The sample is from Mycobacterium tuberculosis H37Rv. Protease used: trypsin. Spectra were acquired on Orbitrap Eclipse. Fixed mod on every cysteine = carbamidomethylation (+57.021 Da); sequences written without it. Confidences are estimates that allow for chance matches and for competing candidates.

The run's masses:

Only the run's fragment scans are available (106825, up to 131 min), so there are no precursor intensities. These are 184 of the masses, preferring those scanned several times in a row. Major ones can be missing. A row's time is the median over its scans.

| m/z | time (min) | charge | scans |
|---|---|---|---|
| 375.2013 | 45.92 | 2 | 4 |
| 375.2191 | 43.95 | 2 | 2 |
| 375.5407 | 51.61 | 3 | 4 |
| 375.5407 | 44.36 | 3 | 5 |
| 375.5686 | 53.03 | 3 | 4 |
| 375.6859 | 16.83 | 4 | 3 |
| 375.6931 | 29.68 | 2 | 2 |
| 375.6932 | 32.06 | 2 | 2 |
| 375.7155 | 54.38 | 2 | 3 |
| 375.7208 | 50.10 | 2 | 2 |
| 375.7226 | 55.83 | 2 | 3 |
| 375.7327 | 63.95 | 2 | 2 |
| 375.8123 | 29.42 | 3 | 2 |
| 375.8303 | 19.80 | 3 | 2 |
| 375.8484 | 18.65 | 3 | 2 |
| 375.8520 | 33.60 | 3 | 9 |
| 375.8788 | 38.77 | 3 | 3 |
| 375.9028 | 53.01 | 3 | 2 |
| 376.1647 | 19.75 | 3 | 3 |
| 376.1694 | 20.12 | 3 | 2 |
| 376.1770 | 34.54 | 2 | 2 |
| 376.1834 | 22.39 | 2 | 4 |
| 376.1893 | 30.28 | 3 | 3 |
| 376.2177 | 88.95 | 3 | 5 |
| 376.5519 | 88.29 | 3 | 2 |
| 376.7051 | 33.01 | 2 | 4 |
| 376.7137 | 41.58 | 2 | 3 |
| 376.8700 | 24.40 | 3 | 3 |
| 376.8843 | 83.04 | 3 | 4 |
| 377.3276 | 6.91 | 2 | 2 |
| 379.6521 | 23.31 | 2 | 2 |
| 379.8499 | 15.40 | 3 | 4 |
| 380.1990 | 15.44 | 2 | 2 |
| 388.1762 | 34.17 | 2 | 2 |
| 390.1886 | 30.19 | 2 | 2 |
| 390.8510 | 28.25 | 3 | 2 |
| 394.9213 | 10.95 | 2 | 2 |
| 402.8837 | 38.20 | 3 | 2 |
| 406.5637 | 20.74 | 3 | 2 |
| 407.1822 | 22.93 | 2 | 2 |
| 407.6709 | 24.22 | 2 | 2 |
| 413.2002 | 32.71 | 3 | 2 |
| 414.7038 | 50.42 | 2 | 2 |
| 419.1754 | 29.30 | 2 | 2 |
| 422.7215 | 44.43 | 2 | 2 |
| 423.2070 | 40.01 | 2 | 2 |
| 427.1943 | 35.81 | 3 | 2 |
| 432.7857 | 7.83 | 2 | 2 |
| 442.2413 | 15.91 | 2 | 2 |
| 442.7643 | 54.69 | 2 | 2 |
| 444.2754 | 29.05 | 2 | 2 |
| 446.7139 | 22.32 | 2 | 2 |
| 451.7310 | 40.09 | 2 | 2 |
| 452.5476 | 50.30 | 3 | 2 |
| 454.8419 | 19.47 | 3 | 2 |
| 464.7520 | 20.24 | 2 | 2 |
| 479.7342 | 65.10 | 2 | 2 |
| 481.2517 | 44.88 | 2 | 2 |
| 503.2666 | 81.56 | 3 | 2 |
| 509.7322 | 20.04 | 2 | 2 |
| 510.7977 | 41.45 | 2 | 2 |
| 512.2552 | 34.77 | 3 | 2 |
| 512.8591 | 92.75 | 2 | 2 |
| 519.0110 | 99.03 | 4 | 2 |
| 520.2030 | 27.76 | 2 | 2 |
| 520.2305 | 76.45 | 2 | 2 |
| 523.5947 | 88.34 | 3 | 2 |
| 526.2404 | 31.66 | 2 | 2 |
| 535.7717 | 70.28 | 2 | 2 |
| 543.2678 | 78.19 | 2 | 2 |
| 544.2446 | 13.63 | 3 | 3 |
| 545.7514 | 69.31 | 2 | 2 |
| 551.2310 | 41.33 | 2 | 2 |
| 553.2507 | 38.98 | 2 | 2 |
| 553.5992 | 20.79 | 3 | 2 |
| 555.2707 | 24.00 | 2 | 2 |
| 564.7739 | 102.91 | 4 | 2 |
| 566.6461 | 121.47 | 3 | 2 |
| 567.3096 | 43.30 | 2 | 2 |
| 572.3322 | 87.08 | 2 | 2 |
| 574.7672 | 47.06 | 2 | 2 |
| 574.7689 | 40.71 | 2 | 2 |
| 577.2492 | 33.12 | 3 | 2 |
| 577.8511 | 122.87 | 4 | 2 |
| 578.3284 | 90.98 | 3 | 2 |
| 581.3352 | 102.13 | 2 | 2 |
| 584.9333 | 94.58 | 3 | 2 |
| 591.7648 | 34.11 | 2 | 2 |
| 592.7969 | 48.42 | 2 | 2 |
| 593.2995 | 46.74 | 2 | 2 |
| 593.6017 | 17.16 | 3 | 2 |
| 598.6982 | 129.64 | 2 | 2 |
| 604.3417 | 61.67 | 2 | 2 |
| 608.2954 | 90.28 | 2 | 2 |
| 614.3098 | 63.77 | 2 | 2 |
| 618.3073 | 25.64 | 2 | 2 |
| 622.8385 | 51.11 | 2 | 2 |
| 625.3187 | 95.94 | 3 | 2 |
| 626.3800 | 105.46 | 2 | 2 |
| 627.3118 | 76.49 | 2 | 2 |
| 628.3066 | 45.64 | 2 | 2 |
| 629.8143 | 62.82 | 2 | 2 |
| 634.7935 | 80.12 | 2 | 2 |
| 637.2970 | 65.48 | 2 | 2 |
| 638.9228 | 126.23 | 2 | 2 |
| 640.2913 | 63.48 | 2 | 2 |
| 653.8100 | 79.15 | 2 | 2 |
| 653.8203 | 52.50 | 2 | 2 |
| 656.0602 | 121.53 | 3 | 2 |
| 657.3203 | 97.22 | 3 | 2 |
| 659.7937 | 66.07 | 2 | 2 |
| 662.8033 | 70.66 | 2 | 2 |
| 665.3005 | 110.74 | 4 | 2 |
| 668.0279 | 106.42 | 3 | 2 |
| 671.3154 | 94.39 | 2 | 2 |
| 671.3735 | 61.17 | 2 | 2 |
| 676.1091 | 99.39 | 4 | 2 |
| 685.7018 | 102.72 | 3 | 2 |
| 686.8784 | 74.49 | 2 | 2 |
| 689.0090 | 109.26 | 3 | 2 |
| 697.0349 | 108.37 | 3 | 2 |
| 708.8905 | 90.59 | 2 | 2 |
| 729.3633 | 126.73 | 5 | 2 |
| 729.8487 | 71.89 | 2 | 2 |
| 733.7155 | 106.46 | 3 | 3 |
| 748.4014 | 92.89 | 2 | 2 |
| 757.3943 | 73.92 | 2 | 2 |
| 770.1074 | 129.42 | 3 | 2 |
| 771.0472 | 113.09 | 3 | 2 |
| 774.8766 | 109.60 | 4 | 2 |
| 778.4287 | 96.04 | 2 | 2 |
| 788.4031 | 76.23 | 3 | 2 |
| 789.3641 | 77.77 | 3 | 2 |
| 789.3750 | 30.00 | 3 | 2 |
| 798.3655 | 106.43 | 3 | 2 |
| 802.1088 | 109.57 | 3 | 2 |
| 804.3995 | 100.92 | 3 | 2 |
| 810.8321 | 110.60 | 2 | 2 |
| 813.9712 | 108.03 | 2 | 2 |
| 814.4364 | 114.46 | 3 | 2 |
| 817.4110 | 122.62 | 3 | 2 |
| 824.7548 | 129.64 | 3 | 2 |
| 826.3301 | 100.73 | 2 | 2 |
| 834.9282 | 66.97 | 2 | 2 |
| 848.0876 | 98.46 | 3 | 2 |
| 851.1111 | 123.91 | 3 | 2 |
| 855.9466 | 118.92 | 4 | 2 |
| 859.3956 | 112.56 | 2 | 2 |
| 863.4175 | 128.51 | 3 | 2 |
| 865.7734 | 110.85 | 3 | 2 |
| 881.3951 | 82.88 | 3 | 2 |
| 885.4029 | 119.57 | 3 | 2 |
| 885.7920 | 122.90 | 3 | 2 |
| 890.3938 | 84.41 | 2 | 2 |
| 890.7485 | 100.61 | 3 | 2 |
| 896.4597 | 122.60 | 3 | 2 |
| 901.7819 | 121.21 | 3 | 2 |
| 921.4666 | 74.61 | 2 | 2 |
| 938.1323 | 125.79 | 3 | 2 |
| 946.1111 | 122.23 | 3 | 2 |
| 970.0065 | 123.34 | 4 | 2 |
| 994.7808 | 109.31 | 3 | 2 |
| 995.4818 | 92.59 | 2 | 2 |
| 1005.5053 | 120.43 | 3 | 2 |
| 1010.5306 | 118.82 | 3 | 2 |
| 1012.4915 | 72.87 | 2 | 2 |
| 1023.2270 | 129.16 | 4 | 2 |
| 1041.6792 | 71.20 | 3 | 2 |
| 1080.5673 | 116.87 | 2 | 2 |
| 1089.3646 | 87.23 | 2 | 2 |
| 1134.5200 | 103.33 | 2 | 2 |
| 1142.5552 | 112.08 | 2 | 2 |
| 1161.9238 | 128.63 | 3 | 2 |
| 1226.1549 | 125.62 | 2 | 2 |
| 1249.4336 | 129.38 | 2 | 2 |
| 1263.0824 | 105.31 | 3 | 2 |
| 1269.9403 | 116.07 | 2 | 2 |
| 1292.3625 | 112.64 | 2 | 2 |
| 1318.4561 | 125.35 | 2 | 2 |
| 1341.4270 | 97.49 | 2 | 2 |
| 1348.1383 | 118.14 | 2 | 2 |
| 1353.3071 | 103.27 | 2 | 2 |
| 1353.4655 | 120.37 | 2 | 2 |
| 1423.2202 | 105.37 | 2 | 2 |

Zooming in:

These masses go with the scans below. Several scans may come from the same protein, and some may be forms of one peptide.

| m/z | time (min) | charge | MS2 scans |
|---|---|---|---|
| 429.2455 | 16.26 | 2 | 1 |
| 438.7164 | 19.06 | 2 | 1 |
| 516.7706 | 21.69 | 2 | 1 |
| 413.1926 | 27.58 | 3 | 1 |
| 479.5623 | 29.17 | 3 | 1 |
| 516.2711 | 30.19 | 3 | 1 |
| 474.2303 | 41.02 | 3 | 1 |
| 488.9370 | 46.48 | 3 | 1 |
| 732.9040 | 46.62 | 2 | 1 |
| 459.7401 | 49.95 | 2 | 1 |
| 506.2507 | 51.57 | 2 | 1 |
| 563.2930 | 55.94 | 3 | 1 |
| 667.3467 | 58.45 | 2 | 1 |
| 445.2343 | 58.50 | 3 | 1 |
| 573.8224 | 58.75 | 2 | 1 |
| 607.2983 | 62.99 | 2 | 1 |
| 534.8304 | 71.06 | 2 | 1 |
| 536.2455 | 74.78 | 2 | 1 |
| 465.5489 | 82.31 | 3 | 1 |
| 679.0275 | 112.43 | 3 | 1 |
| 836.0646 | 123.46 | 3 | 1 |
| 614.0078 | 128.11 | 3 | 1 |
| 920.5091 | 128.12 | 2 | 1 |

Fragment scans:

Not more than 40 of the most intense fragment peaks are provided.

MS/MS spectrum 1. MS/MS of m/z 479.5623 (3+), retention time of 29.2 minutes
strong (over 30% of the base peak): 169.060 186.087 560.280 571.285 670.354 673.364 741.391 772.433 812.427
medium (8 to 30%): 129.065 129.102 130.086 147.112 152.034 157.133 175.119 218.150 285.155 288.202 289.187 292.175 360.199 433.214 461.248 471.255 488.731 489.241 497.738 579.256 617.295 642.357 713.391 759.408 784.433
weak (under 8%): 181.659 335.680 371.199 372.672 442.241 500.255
Peaks accounted for: 175.119 = y1 +R | 579.256 = y5 | 433.214 = y8++ +TGK | 497.738 = y9++ +E | 488.731 = y9-H2O++
Candidates, best first:
#1 EEALETGKDAM(+15.99)AR (90%)
From: Bifunctional (p)ppGpp synthase/hydrolase RelA (relA, P9WHG9)
Probable co-eluting peptide: RGDLEVAAK (2+), giving 147.112 = y1 | 218.150 = y2 | 289.187 = y3 | 442.241 = b4 | 571.285 = b5 | 670.354 = b6 | 741.391 = b7 | 812.427 = b8

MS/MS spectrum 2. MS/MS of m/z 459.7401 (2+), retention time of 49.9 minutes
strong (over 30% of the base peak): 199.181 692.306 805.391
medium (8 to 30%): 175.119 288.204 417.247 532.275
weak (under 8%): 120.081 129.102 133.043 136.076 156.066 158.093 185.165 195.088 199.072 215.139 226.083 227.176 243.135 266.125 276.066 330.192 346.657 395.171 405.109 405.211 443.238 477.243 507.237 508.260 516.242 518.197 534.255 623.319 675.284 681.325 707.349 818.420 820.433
Peaks accounted for: 175.119 = y1 +R | 288.204 = y2 +I | 417.247 = y3 +E | 532.275 = y4 +D | 692.306 = y5 +C | 346.657 = y5++ | 805.391 = y6 +L | 227.176 = b2 +IL | 158.093 = y1-NH3 | 675.284 = y5-NH3 | 199.181 = a2 | 215.139 = int. EI-CO | 243.135 = int. EI | 276.066 = int. CD | 405.109 = int. CDE | 518.197 = int. LCDE | 133.043 = immonium C(cam)
Candidates, best first:
#1 ILCDEIR (99%)
From: Bifunctional (p)ppGpp synthase/hydrolase RelA (relA, P9WHG9)

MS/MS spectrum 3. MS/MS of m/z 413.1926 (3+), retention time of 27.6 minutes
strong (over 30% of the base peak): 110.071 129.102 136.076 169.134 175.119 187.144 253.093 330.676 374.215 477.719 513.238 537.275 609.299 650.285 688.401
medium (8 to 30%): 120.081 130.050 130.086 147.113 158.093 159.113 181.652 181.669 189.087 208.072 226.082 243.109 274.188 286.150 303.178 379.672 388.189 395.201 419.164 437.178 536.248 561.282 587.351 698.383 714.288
Peaks accounted for: 175.119 = y1 +R | 303.178 = y2 +Q | 374.215 = y3 +A | 537.275 = y4 +Y | 253.093 = b2 +DH | 158.093 = y1-NH3 | 286.150 = y2-NH3 | 437.178 = b4-H2O | 536.248 = b5-H2O | 110.071 = immonium H | 136.076 = immonium Y
Candidates, best first:
#1 DHTTVM(+15.99)YAQR (99%)
From: Chromosomal replication initiator protein DnaA (dnaA, P9WNW3)

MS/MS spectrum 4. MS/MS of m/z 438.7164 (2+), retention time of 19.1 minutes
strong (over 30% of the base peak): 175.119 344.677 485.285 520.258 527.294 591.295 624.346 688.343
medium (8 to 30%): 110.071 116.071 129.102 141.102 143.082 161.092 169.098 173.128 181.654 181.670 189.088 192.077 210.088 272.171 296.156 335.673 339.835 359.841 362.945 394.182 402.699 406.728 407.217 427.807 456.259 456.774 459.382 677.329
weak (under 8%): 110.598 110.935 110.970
Peaks accounted for: 175.119 = y1 +R | 272.171 = y2 +P | 520.258 = y4 +TM(+15.99) | 591.295 = y5 +A | 688.343 = y6 +P | 344.677 = y6++ | 189.088 = b2 +ST | 456.259 = y4-CH4SO | 527.294 = y5-CH4SO | 624.346 = y6-CH4SO | 335.673 = y6-H2O++ | 161.092 = a2
Candidates, best first:
#1 STPATM(+15.99)PR (99%)
From: Bifunctional (p)ppGpp synthase/hydrolase RelA (relA, P9WHG9)

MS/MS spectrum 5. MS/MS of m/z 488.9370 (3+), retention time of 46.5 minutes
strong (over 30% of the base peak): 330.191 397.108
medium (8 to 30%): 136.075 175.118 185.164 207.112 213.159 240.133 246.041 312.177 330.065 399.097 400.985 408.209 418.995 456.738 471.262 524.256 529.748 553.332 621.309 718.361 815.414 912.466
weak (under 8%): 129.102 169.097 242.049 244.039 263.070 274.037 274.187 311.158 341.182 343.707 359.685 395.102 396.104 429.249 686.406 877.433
Peaks accounted for: 175.118 = y1 +R | 312.177 = y2 +H | 524.256 = y4 +PD | 621.309 = y5 +P | 311.158 = y5++ | 718.361 = y6 +P | 359.685 = y6++ | 815.414 = y7 +P | 408.209 = y7++ | 912.466 = y8 +P | 456.738 = y8++ | 213.159 = b2 +VI | 553.332 = b6 | 185.164 = a2 | 240.133 = int. PAA | 341.182 = int. TPAA
Candidates, best first:
#1 VITPAAPPPPPDHR (99%)
From: Mycosin-2 (mycP2, O05458)

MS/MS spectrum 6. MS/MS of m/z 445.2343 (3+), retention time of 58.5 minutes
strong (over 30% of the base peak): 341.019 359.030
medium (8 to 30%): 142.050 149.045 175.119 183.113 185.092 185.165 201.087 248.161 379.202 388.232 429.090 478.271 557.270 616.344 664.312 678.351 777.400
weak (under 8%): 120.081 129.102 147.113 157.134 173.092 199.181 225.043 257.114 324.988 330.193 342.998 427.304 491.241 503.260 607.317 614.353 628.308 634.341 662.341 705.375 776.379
Peaks accounted for: 175.119 = y1 +R | 120.081 = immonium F
Candidates, best first:
#1 GSVTPAVSQFNAR (60%)
#2 RDGIDAASEIASK isolated at M+1 (5%)
From: Immunogenic protein MPT63 (mpt63, P9WIP1), if the peptide is right

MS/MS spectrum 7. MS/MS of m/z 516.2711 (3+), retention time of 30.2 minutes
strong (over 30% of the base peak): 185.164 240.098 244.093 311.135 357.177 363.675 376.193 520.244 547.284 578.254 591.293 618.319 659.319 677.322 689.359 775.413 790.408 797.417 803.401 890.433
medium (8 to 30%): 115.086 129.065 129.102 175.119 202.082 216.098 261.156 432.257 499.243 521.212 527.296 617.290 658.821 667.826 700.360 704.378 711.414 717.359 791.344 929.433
Peaks accounted for: 261.156 = y2 +NK | 700.360 = y7 | 797.417 = y8 +P | 667.826 = y13++ | 717.359 = y14++ +V | 129.102 = y1-H2O | 658.821 = y13-H2O++ | 659.319 = y13-NH3++ | 185.164 = a2
Candidates, best first:
#1 IVQSAHNPPAGVDNK (90%)
From: Mycosin-2 (mycP2, O05458)
Probable co-eluting peptide: NELVSDGSGR (2+), giving 175.119 = y1 | 244.093 = b2 | 357.177 = b3 | 376.193 = y4 | 578.254 = y6 | 677.322 = y7 | 790.408 = y8

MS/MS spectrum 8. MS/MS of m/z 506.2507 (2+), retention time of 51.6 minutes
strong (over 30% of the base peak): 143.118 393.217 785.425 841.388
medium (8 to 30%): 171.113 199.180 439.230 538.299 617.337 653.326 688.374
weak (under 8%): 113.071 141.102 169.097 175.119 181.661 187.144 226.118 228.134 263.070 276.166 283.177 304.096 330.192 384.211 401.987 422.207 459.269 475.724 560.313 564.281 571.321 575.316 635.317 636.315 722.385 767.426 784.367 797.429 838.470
Peaks accounted for: 175.119 = y1 +R | 276.166 = y2 +T | 439.230 = y3 +Y | 538.299 = y4 +V | 653.326 = y5 +D | 784.367 = y6 +M | 841.388 = y7 +G | 171.113 = b2 +AV | 228.134 = b3 +G | 422.207 = y3-NH3 | 635.317 = y5-H2O | 143.118 = a2 | 304.096 = int. GMD
Candidates, best first:
#1 AVGMDVYTR (99%)
From: Putative S-adenosyl-L-methionine-dependent methyltransferase Rv0830 (Rv0830, P9WFI3)
Probable co-eluting peptide: LIPAGTGINR (2+), giving 459.269 = y4 | 560.313 = y5 | 617.337 = y6 | 688.374 = y7 | 785.425 = y8

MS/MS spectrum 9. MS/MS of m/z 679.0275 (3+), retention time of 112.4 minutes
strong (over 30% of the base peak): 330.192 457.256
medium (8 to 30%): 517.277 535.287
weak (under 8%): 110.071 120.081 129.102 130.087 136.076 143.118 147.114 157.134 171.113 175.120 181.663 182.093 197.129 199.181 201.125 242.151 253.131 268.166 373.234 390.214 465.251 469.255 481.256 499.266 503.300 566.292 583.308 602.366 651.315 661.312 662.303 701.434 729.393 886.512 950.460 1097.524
Peaks accounted for: 147.114 = y1 +K | 390.214 = y3 +GW | 503.300 = y4 +L | 602.366 = y5 +V | 701.434 = y6 +V | 886.512 = y8 +GQ | 171.113 = b2 +LG | 129.102 = y1-H2O | 130.087 = y1-NH3 | 583.308 = b6-H2O | 143.118 = a2
Candidates, best first:
#1 LGSELTMTDTVGQVVLGWK isolated at M+1 (90%)
From: Immunogenic protein MPT63 (mpt63, P9WIP1)

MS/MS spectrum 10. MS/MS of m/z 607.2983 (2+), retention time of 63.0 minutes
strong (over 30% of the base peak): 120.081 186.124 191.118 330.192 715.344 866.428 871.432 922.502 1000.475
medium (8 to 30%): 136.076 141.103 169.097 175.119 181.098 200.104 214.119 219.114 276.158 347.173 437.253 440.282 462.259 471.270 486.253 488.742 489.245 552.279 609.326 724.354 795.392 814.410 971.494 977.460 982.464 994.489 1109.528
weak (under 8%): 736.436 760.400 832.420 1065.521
Peaks accounted for: 175.119 = y1 +R | 437.253 = y3 +VY | 552.279 = y4 +D | 715.344 = y5 +Y | 814.410 = y6 +V | 871.432 = y7 +G | 1000.475 = y8 +E | 214.119 = b2 +NV | 982.464 = y8-H2O | 186.124 = a2 | 136.076 = immonium Y
Candidates, best first:
#1 NVEGVYDVYR (99%)
From: Bifunctional (p)ppGpp synthase/hydrolase RelA (relA, P9WHG9)
Probable co-eluting peptide: FAQAADFSVEK (2+), giving 219.114 = b2 | 276.158 = y2 | 347.173 = b3 | 462.259 = y4 | 489.245 = b5 | 609.326 = y5 | 724.354 = y6 | 795.392 = y7 | 866.428 = y8 | 994.489 = y9 | 1065.521 = y10

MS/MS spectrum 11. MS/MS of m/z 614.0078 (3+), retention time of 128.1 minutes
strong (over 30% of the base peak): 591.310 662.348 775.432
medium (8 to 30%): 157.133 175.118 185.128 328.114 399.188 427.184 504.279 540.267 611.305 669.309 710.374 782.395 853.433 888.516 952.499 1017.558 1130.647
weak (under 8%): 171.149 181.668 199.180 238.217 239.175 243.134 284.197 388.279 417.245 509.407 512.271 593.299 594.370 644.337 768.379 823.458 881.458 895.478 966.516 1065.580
Peaks accounted for: 175.118 = y1 +R | 417.245 = y3 +IE | 504.279 = y4 +S | 591.310 = y5 +S | 662.348 = y6 +A | 775.432 = y7 +I | 888.516 = y8 +L | 1017.558 = y9 +E | 1130.647 = y10 +L | 185.128 = b2 +LA | 284.197 = b3 +V | 611.305 = b6 +PDD | 710.374 = b7 +V | 823.458 = b8 +L | 952.499 = b9 +E | 1065.580 = b10 +L | 644.337 = y6-H2O | 593.299 = b6-H2O | 157.133 = a2 | 243.134 = int. LE | 328.114 = int. PDD | 427.184 = int. VPDD | 540.267 = int. PDDVL | 669.309 = int. PDDVLE
Candidates, best first:
#1 LAVPDDVLELIASSIER (99%)
From: Chromosomal replication initiator protein DnaA (dnaA, P9WNW3)

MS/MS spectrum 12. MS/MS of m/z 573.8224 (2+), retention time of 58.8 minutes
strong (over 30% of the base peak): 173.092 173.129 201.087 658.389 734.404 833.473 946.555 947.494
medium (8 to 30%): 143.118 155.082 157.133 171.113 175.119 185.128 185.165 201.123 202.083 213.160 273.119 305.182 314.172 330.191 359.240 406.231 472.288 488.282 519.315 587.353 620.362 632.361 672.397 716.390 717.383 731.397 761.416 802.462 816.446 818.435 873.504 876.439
Peaks accounted for: 305.182 = y3 +ASK | 406.231 = y4 +T | 519.315 = y5 +L | 620.362 = y6 +T | 734.404 = y7 +N | 833.473 = y8 +V | 946.555 = y9 +I | 201.087 = b2 +AE | 314.172 = b3 +I | 716.390 = y7-H2O | 717.383 = y7-NH3 | 816.446 = y8-NH3 | 173.092 = a2 | 185.165 = int. IV-CO | 213.160 = int. IV
Candidates, best first:
#1 AEIVNTLTASK (99%)
From: Bifunctional (p)ppGpp synthase/hydrolase RelA (relA, P9WHG9)
Probable co-eluting peptide: SNAAGIEATLAK (2+), giving 202.083 = b2 | 273.119 = b3 | 632.361 = y6 | 802.462 = y8 | 873.504 = y9

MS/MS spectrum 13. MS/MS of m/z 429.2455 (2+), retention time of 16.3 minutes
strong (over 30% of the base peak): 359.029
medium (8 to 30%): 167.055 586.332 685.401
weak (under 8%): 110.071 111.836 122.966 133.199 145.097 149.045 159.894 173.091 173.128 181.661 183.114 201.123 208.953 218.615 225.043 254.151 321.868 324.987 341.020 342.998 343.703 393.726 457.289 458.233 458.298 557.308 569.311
Peaks accounted for: 457.289 = y4 | 586.332 = y5 +E | 685.401 = y6 +V | 393.726 = y7++ +T | 173.091 = b2 +AT | 458.233 = b5 +VEG | 569.311 = y5-NH3 | 254.151 = b3-H2O | 145.097 = a2
Candidates, best first:
#1 ATVEGRPK (99%)
From: Bifunctional (p)ppGpp synthase/hydrolase RelA (relA, P9WHG9)

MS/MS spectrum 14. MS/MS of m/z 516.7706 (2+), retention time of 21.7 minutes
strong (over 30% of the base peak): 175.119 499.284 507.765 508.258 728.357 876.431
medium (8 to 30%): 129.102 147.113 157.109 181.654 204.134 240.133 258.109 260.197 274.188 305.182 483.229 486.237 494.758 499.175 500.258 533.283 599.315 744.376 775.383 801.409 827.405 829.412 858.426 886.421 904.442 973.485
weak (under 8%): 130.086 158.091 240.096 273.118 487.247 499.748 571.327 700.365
Peaks accounted for: 147.113 = y1 +K | 204.134 = y2 +G | 305.182 = y3 +T | 876.431 = y8 | 486.237 = b4 | 599.315 = b5 +L | 728.357 = b6 +E | 829.412 = b7 +T | 886.421 = b8 +G | 129.102 = y1-H2O | 130.086 = y1-NH3 | 858.426 = y8-H2O | 700.365 = a6 | 801.409 = a7 | 507.765 = p-H2O++ | 508.258 = p-NH3++
Candidates, best first:
#1 REEALETGK (99%)
From: Bifunctional (p)ppGpp synthase/hydrolase RelA (relA, P9WHG9)

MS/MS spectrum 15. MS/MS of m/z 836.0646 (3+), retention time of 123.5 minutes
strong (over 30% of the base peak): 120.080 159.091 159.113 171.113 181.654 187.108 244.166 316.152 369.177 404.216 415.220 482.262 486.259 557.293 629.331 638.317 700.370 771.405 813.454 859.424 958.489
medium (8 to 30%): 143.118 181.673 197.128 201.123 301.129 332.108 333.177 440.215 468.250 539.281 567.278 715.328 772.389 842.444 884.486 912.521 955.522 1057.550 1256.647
Peaks accounted for: 244.166 = y2 +PK | 772.389 = y7 | 859.424 = y8 +S | 958.489 = y9 +V | 1057.550 = y10 +V | 332.108 = b3 +TDD | 316.152 = int. VSE | 415.220 = int. VVSE | 120.080 = immonium F | 159.091 = immonium W
Candidates, best first:
#1 TDDPGSGFTTVWNAVVSELNGDPK (90%)
From: Chromosomal replication initiator protein DnaA (dnaA, P9WNW3)

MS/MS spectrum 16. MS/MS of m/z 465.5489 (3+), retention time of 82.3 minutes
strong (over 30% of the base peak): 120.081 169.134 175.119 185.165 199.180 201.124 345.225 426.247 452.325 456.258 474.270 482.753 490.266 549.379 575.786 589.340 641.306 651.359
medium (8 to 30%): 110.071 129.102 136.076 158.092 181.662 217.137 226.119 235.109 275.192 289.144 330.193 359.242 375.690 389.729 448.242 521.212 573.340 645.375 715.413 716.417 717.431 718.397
Peaks accounted for: -
Candidates, best first: no confident match
Several fragments fit a peptide of similar m/z: RPGHTEAAVDLAR (3+), giving 175.119 = y1 | 359.242 = y3 | 448.242 = b4 | 474.270 = y4 | 573.340 = y5 | 715.413 = y7

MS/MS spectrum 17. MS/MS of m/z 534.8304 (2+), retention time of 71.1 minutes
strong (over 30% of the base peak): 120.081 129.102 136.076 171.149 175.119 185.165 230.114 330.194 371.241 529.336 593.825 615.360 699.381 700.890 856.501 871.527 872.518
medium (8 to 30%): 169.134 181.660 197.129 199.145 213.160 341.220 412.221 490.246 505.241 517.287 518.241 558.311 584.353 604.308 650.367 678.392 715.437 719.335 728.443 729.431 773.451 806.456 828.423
Peaks accounted for: 175.119 = y1 +R | 615.360 = y7 | 728.443 = y8 +I | 856.501 = y10 +GA | 213.160 = b2 +LV | 341.220 = b4 +GA | 185.165 = a2
Candidates, best first:
#1 LVGAIGAAVAAR (90%)
From: 6-phosphogluconolactonase (pgl, P9WQP5)
Probable co-eluting peptide: TQVTIAYEDNVPVR (3+), giving 230.114 = b2 | 371.241 = y3 | 584.353 = y5 | 699.381 = y6 | 828.423 = y7

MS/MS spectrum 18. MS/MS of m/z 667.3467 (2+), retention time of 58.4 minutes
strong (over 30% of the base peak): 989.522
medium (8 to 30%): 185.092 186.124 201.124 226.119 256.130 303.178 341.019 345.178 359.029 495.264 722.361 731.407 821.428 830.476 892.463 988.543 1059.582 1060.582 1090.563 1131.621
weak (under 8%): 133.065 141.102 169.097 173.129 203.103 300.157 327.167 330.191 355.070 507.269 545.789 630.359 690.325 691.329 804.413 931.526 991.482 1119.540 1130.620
Peaks accounted for: 507.269 = y4 | 722.361 = y6 +SQ | 821.428 = y7 +V | 892.463 = y8 +A | 989.522 = y9 +P | 495.264 = y9++ | 1090.563 = y10 +T | 545.789 = y10++ | 345.178 = b4 | 226.119 = b3-H2O | 327.167 = b4-H2O | 141.102 = int. PA-CO | 169.097 = int. PA | 173.129 = int. VT-CO | 201.124 = int. VT
Candidates, best first:
#1 GSVTPAVSQFNAR (99%)
From: Immunogenic protein MPT63 (mpt63, P9WIP1)
Probable co-eluting peptide: TTAAGTVTVLDQR (2+), giving 203.103 = b2 | 303.178 = y2 | 630.359 = y5 | 731.407 = y6 | 830.476 = y7 | 931.526 = y8 | 988.543 = y9 | 1059.582 = y10 | 1130.620 = y11

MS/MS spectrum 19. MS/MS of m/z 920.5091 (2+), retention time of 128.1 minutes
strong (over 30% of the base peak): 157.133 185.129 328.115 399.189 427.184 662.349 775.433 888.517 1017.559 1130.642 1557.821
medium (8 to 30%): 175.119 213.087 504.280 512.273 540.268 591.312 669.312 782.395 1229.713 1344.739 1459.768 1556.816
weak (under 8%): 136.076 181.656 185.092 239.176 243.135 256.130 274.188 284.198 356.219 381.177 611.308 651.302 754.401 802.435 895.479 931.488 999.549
The same neutral mass as scan 11, at another charge and at about the same time. Recurring here: scan 11's y1, y4, y5, y6, y7, y8, y9 and y10.
Peaks accounted for: 175.119 = y1 +R | 504.280 = y4 +SIE | 591.312 = y5 +S | 662.349 = y6 +A | 775.433 = y7 +I | 888.517 = y8 +L | 1017.559 = y9 +E | 1130.642 = y10 +L | 1229.713 = y11 +V | 1344.739 = y12 +D | 1459.768 = y13 +D | 1556.816 = y14 +P | 185.129 = b2 +LA | 284.198 = b3 +V | 611.308 = b6 +PDD | 999.549 = y9-H2O | 157.133 = a2 | 185.092 = int. PD-CO | 213.087 = int. PD | 243.135 = int. LE | 328.115 = int. PDD | 356.219 = int. LEL | 427.184 = int. VPDD | 540.268 = int. PDDVL | 669.312 = int. PDDVLE | 1557.821 = y14 isotope
Candidates, best first:
#1 LAVPDDVLELIASSIER (99%)
From: Chromosomal replication initiator protein DnaA (dnaA, P9WNW3)

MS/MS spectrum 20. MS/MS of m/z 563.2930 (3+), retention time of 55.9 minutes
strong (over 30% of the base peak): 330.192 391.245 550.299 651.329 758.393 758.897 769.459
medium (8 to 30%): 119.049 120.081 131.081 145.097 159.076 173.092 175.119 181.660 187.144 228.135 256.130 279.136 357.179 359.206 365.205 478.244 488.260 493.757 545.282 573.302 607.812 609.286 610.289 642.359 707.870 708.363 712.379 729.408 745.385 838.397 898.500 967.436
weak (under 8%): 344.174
Peaks accounted for: 175.119 = y1 +R | 729.408 = y6 | 365.205 = y6++ | 493.757 = y9++ +GAE | 550.299 = y10++ +L | 607.812 = y11++ +D | 651.329 = y12++ +S | 707.870 = y13++ +L | 758.393 = y14++ +T | 173.092 = b2 +TA | 712.379 = y6-NH3 | 256.130 = b3-H2O | 145.097 = a2 | 357.179 = int. DLGA | 758.897 = y14++ isotope
Candidates, best first:
#1 TATLSDLGAEPATERR (99%)
From: Putative S-adenosyl-L-methionine-dependent methyltransferase Rv0830 (Rv0830, P9WFI3)

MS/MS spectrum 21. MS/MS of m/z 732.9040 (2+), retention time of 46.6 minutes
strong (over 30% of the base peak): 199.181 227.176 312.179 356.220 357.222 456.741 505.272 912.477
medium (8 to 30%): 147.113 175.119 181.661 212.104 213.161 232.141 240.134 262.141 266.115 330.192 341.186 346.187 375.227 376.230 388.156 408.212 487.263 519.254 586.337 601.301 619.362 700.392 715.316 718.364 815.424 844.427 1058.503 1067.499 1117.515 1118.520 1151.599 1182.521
The same neutral mass as scan 5, in a different charge state and at about the same time. The peaks in common include scan 5's b2, y1, y2, y6, y7, y7++, y8 and y8++.
Peaks accounted for: 175.119 = y1 +R | 312.179 = y2 +H | 718.364 = y6 | 815.424 = y7 +P | 408.212 = y7++ | 912.477 = y8 +P | 456.741 = y8++ | 1151.599 = y11 +PAA | 213.161 = b2 +VI | 240.134 = int. PAA | 601.301 = int. PPPPPD
Candidates, best first:
#1 VITPAAPPPPPDHR (99%)
From: Mycosin-2 (mycP2, O05458)

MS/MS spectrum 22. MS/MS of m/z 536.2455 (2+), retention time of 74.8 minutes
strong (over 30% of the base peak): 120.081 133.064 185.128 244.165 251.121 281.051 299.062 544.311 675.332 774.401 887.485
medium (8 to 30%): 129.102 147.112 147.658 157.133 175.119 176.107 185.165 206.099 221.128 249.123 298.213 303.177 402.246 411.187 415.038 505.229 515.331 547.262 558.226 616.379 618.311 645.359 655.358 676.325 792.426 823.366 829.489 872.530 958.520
Peaks accounted for: 147.112 = y1 +K | 244.165 = y2 +P | 823.366 = y7 | 249.123 = b2 +FT | 129.102 = y1-H2O | 221.128 = a2 | 120.081 = immonium F
Candidates, best first:
#1 FTFEMGDPK (99%)
From: Bifunctional (p)ppGpp synthase/hydrolase RelA (relA, P9WHG9)
Probable co-eluting peptide: LALVGLGGDEK (2+), giving 185.128 = b2 | 298.213 = b3 | 505.229 = y5 | 618.311 = y6 | 675.332 = y7 | 774.401 = y8 | 887.485 = y9 | 958.520 = y10

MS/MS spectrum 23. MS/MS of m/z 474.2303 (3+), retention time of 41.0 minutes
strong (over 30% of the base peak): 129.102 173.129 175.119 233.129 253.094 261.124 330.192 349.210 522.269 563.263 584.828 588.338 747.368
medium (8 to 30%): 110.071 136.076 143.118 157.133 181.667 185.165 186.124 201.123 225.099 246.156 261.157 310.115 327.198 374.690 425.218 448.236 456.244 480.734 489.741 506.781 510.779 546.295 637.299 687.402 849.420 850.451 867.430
Against scan 1, this peptide measures about 16.00 Da lighter. Recurring here: scan 1's y1. Shifted by that mass, divided by the ion's charge: that scan's y5 to 563.263, y8++ to 425.218, y9++ to 489.741.
Peaks accounted for: 175.119 = y1 +R | 246.156 = y2 +A | 448.236 = y4 +AM | 563.263 = y5 +D | 374.690 = y7++ +GK | 849.420 = y8 +T | 425.218 = y8++ | 489.741 = y9++ +E | 480.734 = y9-H2O++
Candidates, best first:
#1 EEALETGKDAMAR (99%)
From: Bifunctional (p)ppGpp synthase/hydrolase RelA (relA, P9WHG9)

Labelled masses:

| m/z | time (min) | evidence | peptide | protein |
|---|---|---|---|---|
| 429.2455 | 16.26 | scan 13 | ATVEGRPK | relA |
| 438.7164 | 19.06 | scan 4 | STPATM(+15.99)PR | relA |
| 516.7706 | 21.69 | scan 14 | REEALETGK | relA |
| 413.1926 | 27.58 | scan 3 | DHTTVM(+15.99)YAQR | dnaA |
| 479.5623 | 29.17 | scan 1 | EEALETGKDAM(+15.99)AR | relA |
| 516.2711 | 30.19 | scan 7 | IVQSAHNPPAGVDNK | mycP2 |
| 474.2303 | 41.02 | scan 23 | EEALETGKDAMAR | relA |
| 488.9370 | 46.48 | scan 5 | VITPAAPPPPPDHR | mycP2 |
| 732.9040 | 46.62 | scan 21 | VITPAAPPPPPDHR | mycP2 |
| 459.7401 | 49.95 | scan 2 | ILCDEIR | relA |
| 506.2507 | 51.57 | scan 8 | AVGMDVYTR | Rv0830 |
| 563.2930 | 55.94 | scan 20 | TATLSDLGAEPATERR | Rv0830 |
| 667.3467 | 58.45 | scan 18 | GSVTPAVSQFNAR | mpt63 |
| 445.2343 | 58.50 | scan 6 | GSVTPAVSQFNAR (uncertain) | mpt63, if the peptide is right |
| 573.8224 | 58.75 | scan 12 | AEIVNTLTASK | relA |
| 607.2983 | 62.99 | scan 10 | NVEGVYDVYR | relA |
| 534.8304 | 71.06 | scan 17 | LVGAIGAAVAAR | pgl |
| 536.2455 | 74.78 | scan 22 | FTFEMGDPK | relA |
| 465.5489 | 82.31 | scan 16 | unknown | - |
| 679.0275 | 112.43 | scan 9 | LGSELTMTDTVGQVVLGWK isolated at M+1 | mpt63 |
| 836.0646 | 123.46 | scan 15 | TDDPGSGFTTVWNAVVSELNGDPK | dnaA |
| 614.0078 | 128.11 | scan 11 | LAVPDDVLELIASSIER | dnaA |
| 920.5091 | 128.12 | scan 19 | LAVPDDVLELIASSIER | dnaA |

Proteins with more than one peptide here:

- Scans 1, 2, 4, 10, 12, 13, 14, 22 and 23: 8 peptides of Bifunctional (p)ppGpp synthase/hydrolase RelA (relA, P9WHG9). These scans cover residues 224-234, 237-244, 271-277, 493-506, 575-582, 705-713 and 724-733 of its 738 residues.
- Scans 3, 11, 15 and 19: 3 peptides of Chromosomal replication initiator protein DnaA (dnaA, P9WNW3). These scans cover residues 2-25, 351-367 and 469-478 of its 507 residues.
- Scans 5, 7 and 21: 2 peptides of Mycosin-2 (mycP2, O05458). These scans cover residues 464-478 and 508-521 of its 550 residues.
- Scans 8 and 20: 2 peptides of Putative S-adenosyl-L-methionine-dependent methyltransferase Rv0830 (Rv0830, P9WFI3). These scans cover residues 48-56 and 136-151 of its 301 residues.
- Scans 9 and 18: 2 peptides of Immunogenic protein MPT63 (mpt63, P9WIP1). These scans cover residues 37-55 and 87-99 of its 159 residues. Scan 6 may belong here too.